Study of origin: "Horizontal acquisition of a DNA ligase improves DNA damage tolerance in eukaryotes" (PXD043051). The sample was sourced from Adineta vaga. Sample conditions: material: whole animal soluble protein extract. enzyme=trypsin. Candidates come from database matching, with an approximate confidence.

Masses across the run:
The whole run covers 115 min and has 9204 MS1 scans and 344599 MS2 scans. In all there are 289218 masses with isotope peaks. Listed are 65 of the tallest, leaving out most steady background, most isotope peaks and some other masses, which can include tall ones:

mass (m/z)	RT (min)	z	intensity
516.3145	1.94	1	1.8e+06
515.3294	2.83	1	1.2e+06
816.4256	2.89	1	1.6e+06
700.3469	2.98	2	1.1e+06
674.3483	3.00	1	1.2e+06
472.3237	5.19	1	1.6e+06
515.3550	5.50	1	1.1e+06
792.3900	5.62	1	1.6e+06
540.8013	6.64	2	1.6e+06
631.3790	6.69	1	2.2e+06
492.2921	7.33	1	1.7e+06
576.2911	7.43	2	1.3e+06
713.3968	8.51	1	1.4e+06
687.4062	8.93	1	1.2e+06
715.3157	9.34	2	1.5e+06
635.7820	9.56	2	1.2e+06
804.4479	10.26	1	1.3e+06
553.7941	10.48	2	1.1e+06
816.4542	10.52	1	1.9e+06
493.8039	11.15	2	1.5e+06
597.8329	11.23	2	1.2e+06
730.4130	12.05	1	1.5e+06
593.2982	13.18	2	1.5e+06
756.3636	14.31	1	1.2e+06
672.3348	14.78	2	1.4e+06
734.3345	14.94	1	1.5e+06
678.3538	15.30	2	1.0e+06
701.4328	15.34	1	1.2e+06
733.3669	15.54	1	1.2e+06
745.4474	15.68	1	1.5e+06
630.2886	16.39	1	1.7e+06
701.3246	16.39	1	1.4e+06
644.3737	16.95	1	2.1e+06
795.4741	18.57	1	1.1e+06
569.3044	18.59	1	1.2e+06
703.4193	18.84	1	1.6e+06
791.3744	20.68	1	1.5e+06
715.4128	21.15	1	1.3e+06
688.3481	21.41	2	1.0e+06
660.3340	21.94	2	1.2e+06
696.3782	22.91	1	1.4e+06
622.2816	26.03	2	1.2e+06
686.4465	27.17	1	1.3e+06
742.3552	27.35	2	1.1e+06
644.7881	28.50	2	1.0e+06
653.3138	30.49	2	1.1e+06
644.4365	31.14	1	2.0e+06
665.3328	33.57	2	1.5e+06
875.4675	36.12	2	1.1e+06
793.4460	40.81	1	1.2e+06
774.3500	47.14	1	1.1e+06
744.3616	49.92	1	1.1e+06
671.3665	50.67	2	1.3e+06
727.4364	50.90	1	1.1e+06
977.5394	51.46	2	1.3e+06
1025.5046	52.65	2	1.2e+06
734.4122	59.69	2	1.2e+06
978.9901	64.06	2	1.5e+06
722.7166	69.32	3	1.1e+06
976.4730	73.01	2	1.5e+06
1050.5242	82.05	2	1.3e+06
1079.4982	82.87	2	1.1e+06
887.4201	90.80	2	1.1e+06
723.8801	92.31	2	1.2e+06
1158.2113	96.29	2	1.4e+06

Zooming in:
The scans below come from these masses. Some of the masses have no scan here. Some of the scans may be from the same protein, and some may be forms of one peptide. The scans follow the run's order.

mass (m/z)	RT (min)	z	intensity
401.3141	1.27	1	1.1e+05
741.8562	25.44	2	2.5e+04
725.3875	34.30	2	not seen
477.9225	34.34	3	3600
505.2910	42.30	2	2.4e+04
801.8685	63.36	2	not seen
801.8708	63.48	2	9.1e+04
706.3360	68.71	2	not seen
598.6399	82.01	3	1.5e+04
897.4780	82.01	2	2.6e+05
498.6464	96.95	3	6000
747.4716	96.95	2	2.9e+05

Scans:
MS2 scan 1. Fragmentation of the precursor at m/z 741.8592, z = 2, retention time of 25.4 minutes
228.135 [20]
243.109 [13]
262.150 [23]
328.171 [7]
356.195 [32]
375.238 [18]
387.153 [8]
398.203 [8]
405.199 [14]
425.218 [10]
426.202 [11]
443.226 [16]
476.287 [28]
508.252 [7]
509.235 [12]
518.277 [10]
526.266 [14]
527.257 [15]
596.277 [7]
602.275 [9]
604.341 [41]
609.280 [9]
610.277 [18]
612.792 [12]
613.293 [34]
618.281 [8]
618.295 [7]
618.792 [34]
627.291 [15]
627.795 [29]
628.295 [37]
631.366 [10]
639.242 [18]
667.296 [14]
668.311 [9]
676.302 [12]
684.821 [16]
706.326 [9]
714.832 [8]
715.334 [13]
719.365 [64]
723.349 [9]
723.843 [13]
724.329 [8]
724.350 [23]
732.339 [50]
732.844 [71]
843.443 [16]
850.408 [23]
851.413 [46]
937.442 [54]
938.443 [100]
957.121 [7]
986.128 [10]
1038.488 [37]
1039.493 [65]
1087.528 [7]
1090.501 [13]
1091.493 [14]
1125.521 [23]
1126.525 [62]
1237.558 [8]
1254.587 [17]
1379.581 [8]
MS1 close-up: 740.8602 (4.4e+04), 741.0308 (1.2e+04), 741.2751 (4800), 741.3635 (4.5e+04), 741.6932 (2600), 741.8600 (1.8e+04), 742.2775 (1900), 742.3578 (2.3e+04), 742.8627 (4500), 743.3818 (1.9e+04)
Annotation: no assignments
Top candidate: none found

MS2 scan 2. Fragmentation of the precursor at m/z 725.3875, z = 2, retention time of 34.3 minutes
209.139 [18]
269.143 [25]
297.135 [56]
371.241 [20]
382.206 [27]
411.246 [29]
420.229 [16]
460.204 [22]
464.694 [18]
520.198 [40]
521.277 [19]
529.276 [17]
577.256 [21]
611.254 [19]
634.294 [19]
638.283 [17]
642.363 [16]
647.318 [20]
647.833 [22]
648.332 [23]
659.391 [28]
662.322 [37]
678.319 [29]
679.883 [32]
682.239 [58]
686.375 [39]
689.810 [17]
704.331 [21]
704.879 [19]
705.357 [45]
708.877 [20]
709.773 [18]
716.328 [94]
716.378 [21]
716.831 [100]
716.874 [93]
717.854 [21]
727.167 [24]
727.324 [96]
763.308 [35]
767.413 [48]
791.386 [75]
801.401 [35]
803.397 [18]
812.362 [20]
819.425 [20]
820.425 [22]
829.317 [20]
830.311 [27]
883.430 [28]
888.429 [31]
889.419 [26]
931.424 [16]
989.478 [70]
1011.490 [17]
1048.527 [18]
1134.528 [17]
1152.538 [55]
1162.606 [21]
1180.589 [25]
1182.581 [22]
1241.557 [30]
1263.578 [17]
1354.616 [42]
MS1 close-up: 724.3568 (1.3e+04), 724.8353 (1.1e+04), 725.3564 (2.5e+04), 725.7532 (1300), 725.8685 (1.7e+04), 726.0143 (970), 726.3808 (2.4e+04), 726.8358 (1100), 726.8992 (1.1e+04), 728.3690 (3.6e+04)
Annotation:
y_6: 791.386
y_9: 1180.589
b_5: 659.391
b_6: 819.425
b_8: 1048.527
b_3-NH3: 382.206
b_4-NH3: 529.276
b_5-NH3: 642.363
b_6-H2O: 801.401
a_3: 371.241
p-H2O++: 716.378
p-NH3++: 716.874
Top candidate: IREFIC[Carbamidomethyl]QTINR 65%
From: Eukaryotic translation initiation factor 3 subunit K (EDS130_LOCUS43731, A0A815UC48, Adineta ricciae), if the peptide is right
Likely interfering peptide: HANDEDFVTC[Carbamidomethyl]LK (2+), giving y_3 420.229, y_4 521.277, y_6 767.413, b_7 829.317, y_8 1011.490

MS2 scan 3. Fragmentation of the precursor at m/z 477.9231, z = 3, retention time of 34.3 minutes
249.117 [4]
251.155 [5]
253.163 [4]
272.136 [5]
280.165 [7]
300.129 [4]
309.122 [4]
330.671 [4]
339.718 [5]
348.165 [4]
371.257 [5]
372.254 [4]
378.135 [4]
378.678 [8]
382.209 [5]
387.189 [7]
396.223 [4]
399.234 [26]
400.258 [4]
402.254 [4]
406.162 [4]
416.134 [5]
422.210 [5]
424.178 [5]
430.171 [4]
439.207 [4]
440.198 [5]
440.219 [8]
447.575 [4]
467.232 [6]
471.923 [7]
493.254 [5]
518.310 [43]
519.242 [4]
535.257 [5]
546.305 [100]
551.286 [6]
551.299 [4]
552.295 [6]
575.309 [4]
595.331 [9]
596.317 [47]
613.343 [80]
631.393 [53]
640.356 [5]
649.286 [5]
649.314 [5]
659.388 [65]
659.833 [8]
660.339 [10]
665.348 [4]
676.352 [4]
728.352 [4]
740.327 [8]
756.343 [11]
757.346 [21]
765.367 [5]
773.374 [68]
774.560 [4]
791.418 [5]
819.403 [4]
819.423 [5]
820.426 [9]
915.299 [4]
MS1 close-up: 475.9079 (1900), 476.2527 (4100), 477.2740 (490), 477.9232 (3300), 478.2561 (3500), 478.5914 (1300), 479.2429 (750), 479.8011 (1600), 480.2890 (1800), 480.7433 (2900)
Annotation:
y_5: 613.343
y_6: 773.374
y_6++: 387.189
y_10++: 659.833
b_3: 399.234
b_4: 546.305
b_5: 659.388
b_6: 819.423
y_2-NH3: 272.136
y_5-H2O: 595.331
y_5-NH3: 596.317
y_6-NH3: 756.343
y_6-NH3++: 378.678
b_2-NH3: 253.163
b_3-NH3: 382.209
a_4: 518.310
a_5: 631.393
p-H2O+++: 471.923
y_10++ isotope: 660.339
Top candidate: IREFIC[Carbamidomethyl]QT[Dehydrated]INR 85%
From: Eukaryotic translation initiation factor 3 subunit K (EDS130_LOCUS43731, A0A815UC48, Adineta ricciae)

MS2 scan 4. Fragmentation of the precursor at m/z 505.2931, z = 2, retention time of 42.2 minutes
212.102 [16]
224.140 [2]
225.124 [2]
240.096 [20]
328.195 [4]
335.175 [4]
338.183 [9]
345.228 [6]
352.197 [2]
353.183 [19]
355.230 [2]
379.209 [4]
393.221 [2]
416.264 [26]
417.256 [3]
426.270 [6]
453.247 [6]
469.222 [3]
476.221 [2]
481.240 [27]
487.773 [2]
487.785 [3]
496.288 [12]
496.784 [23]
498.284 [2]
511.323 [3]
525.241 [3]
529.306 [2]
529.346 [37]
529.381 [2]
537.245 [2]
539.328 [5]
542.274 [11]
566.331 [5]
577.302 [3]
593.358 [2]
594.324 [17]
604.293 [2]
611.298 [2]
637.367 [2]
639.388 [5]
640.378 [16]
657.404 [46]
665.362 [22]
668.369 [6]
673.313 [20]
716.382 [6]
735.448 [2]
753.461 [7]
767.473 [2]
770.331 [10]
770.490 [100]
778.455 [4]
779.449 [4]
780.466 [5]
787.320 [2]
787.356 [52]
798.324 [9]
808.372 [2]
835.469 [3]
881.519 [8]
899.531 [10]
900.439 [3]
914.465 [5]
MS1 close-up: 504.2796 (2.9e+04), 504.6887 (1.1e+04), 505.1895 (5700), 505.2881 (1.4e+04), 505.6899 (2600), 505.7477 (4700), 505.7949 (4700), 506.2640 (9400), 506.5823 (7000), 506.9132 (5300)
Annotation:
y_3: 345.228
y_4: 416.264
y_5: 529.346
y_6: 657.404
y_7: 770.490
y_8: 881.519
b_2: 240.096
b_3: 353.183
b_4: 481.240
b_5: 594.324
b_6: 665.362
b_7: 778.455
b_8: 835.469
y_3-NH3: 328.195
y_6-NH3: 640.378
y_7-NH3: 753.461
b_3-H2O: 335.175
b_5-NH3: 577.302
a_2: 212.102
a_4: 453.247
a_5: 566.331
a_6: 637.367
p-H2O++: 496.288
p-NH3++: 496.784
int(E[Dehydrated]L): 225.124
int(LQLA): 426.270
Top candidate: QE[Dehydrated]LQLALGR 75%
From: Eukaryotic translation initiation factor 3 subunit K (EDS130_LOCUS43731, A0A815UC48, Adineta ricciae), if the peptide is right

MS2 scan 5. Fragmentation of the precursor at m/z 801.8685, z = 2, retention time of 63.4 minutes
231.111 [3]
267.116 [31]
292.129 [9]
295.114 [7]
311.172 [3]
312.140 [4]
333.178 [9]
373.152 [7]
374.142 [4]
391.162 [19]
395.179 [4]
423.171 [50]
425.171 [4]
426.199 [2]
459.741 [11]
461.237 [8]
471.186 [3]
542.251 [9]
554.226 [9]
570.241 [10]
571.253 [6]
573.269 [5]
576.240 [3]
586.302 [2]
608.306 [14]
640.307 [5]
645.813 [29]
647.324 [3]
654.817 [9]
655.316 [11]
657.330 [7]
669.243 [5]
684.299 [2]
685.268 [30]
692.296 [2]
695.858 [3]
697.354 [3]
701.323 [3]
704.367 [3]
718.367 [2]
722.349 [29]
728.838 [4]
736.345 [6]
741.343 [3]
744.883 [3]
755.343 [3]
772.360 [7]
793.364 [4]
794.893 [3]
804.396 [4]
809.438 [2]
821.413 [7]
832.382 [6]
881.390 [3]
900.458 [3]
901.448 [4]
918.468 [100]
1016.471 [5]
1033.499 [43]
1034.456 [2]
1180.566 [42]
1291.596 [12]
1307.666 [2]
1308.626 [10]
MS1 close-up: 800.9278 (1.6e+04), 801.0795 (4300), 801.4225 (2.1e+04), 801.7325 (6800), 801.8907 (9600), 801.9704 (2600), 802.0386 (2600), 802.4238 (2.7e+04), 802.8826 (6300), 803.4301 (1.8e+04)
Annotation: no assignments
Top candidate: not identified

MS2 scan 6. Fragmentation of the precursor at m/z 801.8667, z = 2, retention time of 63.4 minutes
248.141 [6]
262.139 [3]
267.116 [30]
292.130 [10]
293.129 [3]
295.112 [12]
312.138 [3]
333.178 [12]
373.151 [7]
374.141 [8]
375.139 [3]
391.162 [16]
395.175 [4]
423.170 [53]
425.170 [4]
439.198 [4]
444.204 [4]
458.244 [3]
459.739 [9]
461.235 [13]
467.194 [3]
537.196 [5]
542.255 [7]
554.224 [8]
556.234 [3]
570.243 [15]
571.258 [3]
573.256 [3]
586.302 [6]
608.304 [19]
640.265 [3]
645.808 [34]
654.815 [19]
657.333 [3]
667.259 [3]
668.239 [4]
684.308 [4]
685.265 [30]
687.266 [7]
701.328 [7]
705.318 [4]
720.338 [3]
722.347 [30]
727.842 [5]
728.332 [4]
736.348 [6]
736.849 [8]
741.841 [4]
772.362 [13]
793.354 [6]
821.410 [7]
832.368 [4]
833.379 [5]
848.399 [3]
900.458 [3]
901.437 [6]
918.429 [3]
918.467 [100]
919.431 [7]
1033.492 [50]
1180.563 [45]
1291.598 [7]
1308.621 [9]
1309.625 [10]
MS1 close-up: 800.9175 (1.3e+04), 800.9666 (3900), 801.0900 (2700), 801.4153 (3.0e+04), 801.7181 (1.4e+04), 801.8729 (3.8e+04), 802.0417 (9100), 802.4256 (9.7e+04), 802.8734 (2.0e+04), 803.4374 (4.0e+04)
Annotation: no assignments
Top candidate: unidentified

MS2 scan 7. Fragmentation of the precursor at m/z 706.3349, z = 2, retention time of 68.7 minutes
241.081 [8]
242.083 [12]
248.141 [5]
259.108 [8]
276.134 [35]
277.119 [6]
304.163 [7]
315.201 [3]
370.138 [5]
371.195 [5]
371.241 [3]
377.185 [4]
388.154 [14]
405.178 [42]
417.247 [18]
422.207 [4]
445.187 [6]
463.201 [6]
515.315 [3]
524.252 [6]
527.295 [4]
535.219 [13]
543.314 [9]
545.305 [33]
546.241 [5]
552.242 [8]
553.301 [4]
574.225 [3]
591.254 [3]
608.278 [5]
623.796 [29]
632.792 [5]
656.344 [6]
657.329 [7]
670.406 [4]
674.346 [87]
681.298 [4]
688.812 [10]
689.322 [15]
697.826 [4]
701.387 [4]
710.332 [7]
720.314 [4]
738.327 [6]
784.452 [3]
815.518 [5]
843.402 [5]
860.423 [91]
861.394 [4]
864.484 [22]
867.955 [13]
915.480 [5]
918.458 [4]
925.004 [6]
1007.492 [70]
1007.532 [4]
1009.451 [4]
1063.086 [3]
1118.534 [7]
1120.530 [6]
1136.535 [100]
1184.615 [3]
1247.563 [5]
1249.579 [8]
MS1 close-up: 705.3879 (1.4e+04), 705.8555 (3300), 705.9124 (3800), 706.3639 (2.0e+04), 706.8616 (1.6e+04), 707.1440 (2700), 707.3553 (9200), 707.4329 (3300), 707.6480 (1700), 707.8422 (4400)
Annotation:
y_2: 304.163
y_3: 417.247
y_4: 545.305
y_5: 674.346
y_6: 860.423
y_7: 1007.492
y_8: 1136.535
y_9++: 632.792
b_2: 276.134
b_3: 405.178
b_4: 552.242
b_5: 738.327
y_4-H2O: 527.295
y_5-H2O: 656.344
y_5-NH3: 657.329
y_6-NH3: 843.402
y_6-NH3++: 422.207
y_8-H2O: 1118.534
y_9-NH3: 1247.563
y_9-H2O++: 623.796
b_2-NH3: 259.108
b_3-NH3: 388.154
b_4-NH3: 535.219
b_5-H2O: 720.314
a_2: 248.141
a_3: 377.185
a_4: 524.252
a_5: 710.332
p-NH3++: 697.826
int(EF): 277.119
int(EQL): 371.195
int(EFW-H2O): 445.187
int(EFW): 463.201
int(QEFW): 591.254
Top candidate: FQEFWEQLER 99%
From: a variant or close relative of Eukaryotic translation initiation factor 3 subunit K (EDS130_LOCUS43731, A0A815UC48, Adineta ricciae)

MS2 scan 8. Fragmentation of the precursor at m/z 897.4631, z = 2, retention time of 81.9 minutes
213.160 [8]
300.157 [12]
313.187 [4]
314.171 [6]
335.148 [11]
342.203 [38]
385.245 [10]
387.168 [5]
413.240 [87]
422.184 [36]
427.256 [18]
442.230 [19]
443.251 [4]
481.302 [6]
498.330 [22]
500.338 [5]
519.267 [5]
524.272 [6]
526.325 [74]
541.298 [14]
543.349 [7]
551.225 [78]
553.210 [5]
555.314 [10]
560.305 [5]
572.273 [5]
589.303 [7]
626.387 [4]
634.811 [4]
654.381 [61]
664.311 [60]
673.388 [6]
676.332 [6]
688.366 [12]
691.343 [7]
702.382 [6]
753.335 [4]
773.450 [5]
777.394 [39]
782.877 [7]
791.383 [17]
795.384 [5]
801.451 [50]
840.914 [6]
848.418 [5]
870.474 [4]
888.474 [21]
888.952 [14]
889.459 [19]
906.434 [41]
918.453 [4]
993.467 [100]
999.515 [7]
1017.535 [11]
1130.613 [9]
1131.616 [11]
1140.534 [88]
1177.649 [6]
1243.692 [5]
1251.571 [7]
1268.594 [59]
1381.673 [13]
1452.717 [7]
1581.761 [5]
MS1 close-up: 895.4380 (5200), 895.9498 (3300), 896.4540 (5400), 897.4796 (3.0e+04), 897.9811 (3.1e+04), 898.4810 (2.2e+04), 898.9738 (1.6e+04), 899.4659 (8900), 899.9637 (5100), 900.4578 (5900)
Annotation:
y_2: 335.148
y_3: 422.184
y_4: 551.225
y_5: 664.311
y_6: 777.394
y_7: 906.434
y_8: 993.467
y_9: 1140.534
y_10: 1268.594
y_11: 1381.673
y_11++: 691.343
y_12: 1452.717
y_13: 1581.761
y_13++: 791.383
y_14++: 840.914
b_2: 213.160
b_3: 342.203
b_4: 413.240
b_5: 526.325
b_6: 654.381
b_7: 801.451
b_8: 888.474
b_9: 1017.535
b_10: 1130.613
b_11: 1243.692
y_10-NH3: 1251.571
y_13-NH3++: 782.877
b_8-H2O: 870.474
b_9-H2O: 999.515
a_4: 385.245
a_5: 498.330
a_6: 626.387
p-NH3++: 888.952
int(VEA): 300.157
int(ALQ): 313.187
int(EAL): 314.171
int(EALQ): 442.230
int(SELL): 443.251
p-NH3++ isotope: 889.459
b_10 isotope: 1131.616
Top candidate: IVEALQFSELLESC[Carbamidomethyl]R 99%
From: Eukaryotic translation initiation factor 3 subunit K (EDS130_LOCUS43731, A0A815UC48, Adineta ricciae)

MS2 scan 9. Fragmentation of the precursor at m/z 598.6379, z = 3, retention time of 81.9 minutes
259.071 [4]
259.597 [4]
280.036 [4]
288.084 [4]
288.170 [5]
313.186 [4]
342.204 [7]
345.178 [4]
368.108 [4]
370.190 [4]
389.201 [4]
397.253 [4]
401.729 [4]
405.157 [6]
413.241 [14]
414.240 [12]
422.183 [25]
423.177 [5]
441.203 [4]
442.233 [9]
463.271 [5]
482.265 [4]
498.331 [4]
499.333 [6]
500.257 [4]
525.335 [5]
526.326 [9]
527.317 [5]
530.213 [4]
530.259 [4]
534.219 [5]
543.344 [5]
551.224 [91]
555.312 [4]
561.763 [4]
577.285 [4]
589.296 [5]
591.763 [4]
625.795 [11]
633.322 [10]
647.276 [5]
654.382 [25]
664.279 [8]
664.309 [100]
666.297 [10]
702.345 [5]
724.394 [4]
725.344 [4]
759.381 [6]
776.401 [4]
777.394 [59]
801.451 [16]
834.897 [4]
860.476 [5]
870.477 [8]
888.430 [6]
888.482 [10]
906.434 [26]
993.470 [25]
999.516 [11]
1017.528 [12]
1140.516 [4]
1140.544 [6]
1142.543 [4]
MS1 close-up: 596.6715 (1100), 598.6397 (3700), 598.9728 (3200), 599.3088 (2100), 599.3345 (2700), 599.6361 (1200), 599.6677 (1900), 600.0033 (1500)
Same neutral mass as scan 8, in a different charge state and at about the same time. The peaks in common include that scan's b_9, y_3, y_4, y_5, y_6, y_7, y_8 and y_9.
Annotation:
y_3: 422.183
y_4: 551.224
y_5: 664.309
y_6: 777.394
y_6++: 389.201
y_7: 906.434
y_8: 993.470
y_9: 1140.544
b_3: 342.204
b_4: 413.241
b_5: 526.326
b_6: 654.382
b_7: 801.451
b_8: 888.482
b_9: 1017.528
y_3-NH3: 405.157
y_5-NH3: 647.276
y_6-H2O: 759.381
y_7-H2O: 888.430
y_9-H2O++: 561.763
y_10-H2O++: 625.795
b_8-H2O: 870.477
b_9-H2O: 999.516
a_5: 498.331
int(ALQ): 313.186
int(EALQ): 442.233
Top candidate: IVEALQFSELLESC[Carbamidomethyl]R 90%
From: Eukaryotic translation initiation factor 3 subunit K (EDS130_LOCUS43731, A0A815UC48, Adineta ricciae)

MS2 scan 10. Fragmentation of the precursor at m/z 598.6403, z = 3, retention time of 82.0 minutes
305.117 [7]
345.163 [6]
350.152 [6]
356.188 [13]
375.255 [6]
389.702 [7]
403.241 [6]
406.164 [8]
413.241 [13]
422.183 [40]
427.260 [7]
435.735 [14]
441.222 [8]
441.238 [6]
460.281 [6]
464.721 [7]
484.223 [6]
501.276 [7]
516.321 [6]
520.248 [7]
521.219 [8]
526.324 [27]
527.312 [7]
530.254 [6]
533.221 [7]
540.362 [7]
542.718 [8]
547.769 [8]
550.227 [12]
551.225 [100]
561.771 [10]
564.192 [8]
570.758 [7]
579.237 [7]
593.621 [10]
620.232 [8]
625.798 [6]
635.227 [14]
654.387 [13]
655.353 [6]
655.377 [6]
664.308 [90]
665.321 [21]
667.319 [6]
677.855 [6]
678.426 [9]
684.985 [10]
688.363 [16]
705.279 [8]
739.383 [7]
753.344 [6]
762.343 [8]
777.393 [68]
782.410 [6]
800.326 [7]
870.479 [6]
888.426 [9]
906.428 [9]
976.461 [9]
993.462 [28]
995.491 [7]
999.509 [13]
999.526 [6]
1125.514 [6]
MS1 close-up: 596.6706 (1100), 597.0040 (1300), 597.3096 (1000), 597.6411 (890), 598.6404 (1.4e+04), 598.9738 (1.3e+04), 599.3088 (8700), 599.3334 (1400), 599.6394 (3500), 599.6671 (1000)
The same precursor as scan 9 and at about the same time. Recurring here: scan 9's b_5, b_6, y_3, y_4, y_5, y_6, y_7 and y_8.
Annotation:
y_3: 422.183
y_4: 551.225
y_5: 664.308
y_6: 777.393
y_7: 906.428
y_8: 993.462
b_4: 413.241
b_5: 526.324
b_6: 654.387
y_7-H2O: 888.426
y_9-H2O++: 561.771
y_10-H2O++: 625.798
b_8-H2O: 870.479
b_9-H2O: 999.509
Top candidate: IVEALQFSELLESC[Carbamidomethyl]R 99%
From: Eukaryotic translation initiation factor 3 subunit K (EDS130_LOCUS43731, A0A815UC48, Adineta ricciae)

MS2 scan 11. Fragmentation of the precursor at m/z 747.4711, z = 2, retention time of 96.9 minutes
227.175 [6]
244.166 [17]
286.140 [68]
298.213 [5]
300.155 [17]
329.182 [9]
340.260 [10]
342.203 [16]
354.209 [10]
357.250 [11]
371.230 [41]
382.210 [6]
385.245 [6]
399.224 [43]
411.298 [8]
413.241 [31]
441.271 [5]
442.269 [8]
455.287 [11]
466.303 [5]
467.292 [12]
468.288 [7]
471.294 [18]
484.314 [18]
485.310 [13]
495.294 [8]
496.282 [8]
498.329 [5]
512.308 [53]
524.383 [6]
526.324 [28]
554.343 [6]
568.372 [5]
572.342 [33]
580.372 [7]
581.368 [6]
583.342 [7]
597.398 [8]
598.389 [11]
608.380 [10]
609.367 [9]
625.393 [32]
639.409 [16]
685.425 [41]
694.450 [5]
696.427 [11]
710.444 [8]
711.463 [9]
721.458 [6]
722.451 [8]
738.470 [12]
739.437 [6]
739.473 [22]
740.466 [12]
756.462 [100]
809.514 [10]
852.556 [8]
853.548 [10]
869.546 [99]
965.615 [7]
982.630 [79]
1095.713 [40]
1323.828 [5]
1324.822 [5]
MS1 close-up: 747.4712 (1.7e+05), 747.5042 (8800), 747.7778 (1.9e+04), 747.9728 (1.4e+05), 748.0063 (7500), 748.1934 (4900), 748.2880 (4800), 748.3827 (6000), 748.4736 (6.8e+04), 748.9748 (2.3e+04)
Annotation:
y_2: 244.166
y_3: 357.250
y_4: 471.294
y_5: 572.342
y_6: 685.425
y_7: 756.462
y_8: 869.546
y_9: 982.630
y_10: 1095.713
y_12: 1323.828
b_3: 286.140
b_4: 399.224
b_5: 512.308
b_6: 625.393
b_7: 738.470
b_8: 809.514
y_7-NH3: 739.437
a_4: 371.230
a_5: 484.314
a_6: 597.398
int(IL): 227.175
int(LLA): 298.213
int(ADI): 300.155
int(LTN): 329.182
int(ILL): 340.260
int(DIL): 342.203
int(LLLA): 411.298
int(ADIL): 413.241
int(LTNL): 442.269
int(DILL): 455.287
y_12 isotope: 1324.822
Top candidate: VADILLLALTNLPK 99%
From: Eukaryotic translation initiation factor 3 subunit K (EDS130_LOCUS43731, A0A815UC48, Adineta ricciae)

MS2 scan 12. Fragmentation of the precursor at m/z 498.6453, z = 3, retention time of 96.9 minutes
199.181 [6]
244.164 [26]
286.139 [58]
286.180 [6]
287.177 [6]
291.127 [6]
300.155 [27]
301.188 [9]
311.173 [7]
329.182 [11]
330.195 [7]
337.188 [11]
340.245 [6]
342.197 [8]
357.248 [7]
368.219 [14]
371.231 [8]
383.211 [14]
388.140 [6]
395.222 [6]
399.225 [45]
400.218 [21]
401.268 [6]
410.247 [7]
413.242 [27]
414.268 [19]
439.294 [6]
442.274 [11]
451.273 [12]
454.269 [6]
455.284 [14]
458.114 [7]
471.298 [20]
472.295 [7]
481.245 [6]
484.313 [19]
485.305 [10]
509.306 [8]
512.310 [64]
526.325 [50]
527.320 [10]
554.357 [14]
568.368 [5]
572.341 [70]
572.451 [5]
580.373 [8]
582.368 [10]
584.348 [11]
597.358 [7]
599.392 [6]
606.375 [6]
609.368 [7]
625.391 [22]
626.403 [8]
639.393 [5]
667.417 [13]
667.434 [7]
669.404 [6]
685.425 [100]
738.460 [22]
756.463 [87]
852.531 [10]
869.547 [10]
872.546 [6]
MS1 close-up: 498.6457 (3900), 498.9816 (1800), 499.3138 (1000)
The same neutral mass as scan 11, at another charge and at about the same time. Recurring here: scan 11's b_6, y_2, y_3, y_4, y_5, y_6, y_7 and y_8.
Annotation:
y_2: 244.164
y_3: 357.248
y_4: 471.298
y_5: 572.341
y_6: 685.425
y_7: 756.463
y_8: 869.547
b_3: 286.139
b_4: 399.225
b_5: 512.310
b_6: 625.391
y_4-NH3: 454.269
y_6-H2O: 667.417
y_7-H2O: 738.460
y_8-NH3: 852.531
a_4: 371.231
a_5: 484.313
int(ADI): 300.155
int(LTN-H2O): 311.173
int(LTN): 329.182
int(ALTN): 400.218
int(ADIL): 413.242
int(DILL): 455.284
Top candidate: VADILLLALTNLPK 99%
From: Eukaryotic translation initiation factor 3 subunit K (EDS130_LOCUS43731, A0A815UC48, Adineta ricciae)

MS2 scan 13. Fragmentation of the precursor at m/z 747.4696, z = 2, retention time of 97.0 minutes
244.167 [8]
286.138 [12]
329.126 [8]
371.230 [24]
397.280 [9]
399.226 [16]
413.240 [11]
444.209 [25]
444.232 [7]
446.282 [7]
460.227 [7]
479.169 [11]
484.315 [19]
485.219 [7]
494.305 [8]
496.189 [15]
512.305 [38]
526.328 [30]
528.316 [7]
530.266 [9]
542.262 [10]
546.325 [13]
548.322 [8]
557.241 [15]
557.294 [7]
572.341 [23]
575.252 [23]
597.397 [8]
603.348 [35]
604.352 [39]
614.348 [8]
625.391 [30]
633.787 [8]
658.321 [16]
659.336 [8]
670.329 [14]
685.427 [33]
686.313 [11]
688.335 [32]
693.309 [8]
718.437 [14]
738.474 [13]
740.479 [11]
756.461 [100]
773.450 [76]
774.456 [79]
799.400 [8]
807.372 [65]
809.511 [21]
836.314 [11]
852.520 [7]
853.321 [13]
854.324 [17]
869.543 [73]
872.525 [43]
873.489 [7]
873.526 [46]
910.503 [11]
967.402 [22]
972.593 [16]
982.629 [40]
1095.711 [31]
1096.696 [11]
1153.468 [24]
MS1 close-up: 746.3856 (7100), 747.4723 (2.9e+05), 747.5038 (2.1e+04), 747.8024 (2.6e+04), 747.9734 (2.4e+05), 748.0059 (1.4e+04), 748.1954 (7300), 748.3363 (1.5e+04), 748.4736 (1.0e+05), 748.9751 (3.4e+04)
The same precursor as scan 11 and at about the same time. Recurring here: scan 11's b_8, y_2, y_5, y_6, y_7, y_8, y_9 and y_10.
Annotation:
y_2: 244.167
y_5: 572.341
y_6: 685.427
y_7: 756.461
y_8: 869.543
y_9: 982.629
y_10: 1095.711
b_3: 286.138
b_4: 399.226
b_5: 512.305
b_6: 625.391
b_7: 738.474
b_8: 809.511
y_8-NH3: 852.520
a_4: 371.230
a_5: 484.315
a_6: 597.397
int(ADIL): 413.240
Top candidate: VADILLLALTNLPK 99%
From: Eukaryotic translation initiation factor 3 subunit K (EDS130_LOCUS43731, A0A815UC48, Adineta ricciae)
Likely interfering peptide: SGETEDSFIADLVVGLGTGQIK (3+), giving y_5 546.325, y_6 603.348, y_8 773.450, b_8 853.321

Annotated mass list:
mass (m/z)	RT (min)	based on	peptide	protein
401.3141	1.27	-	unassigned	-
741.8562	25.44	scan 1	unassigned	-
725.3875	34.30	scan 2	IREFIC[Carbamidomethyl]QTINR (uncertain)	Eukaryotic translation initiation factor 3 subunit K (A0A815UC48), if the peptide is right
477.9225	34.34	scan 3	IREFIC[Carbamidomethyl]QT[Dehydrated]INR	Eukaryotic translation initiation factor 3 subunit K (A0A815UC48)
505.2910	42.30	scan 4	QE[Dehydrated]LQLALGR (uncertain)	Eukaryotic translation initiation factor 3 subunit K (A0A815UC48), if the peptide is right
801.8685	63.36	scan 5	unassigned	-
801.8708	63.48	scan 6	unassigned	-
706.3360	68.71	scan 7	FQEFWEQLER	a variant or close relative of Eukaryotic translation initiation factor 3 subunit K (A0A815UC48)
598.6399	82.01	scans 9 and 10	IVEALQFSELLESC[Carbamidomethyl]R	Eukaryotic translation initiation factor 3 subunit K (A0A815UC48)
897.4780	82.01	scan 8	IVEALQFSELLESC[Carbamidomethyl]R	Eukaryotic translation initiation factor 3 subunit K (A0A815UC48)
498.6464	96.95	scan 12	VADILLLALTNLPK	Eukaryotic translation initiation factor 3 subunit K (A0A815UC48)
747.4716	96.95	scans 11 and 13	VADILLLALTNLPK	Eukaryotic translation initiation factor 3 subunit K (A0A815UC48)

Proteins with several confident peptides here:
- Scans 3, 7, 8, 9, 10, 11, 12 and 13: 4 peptides of Eukaryotic translation initiation factor 3 subunit K (EDS130_LOCUS43731, A0A815UC48, Adineta ricciae) or of its close relatives. Scans 2 and 4 may belong here too.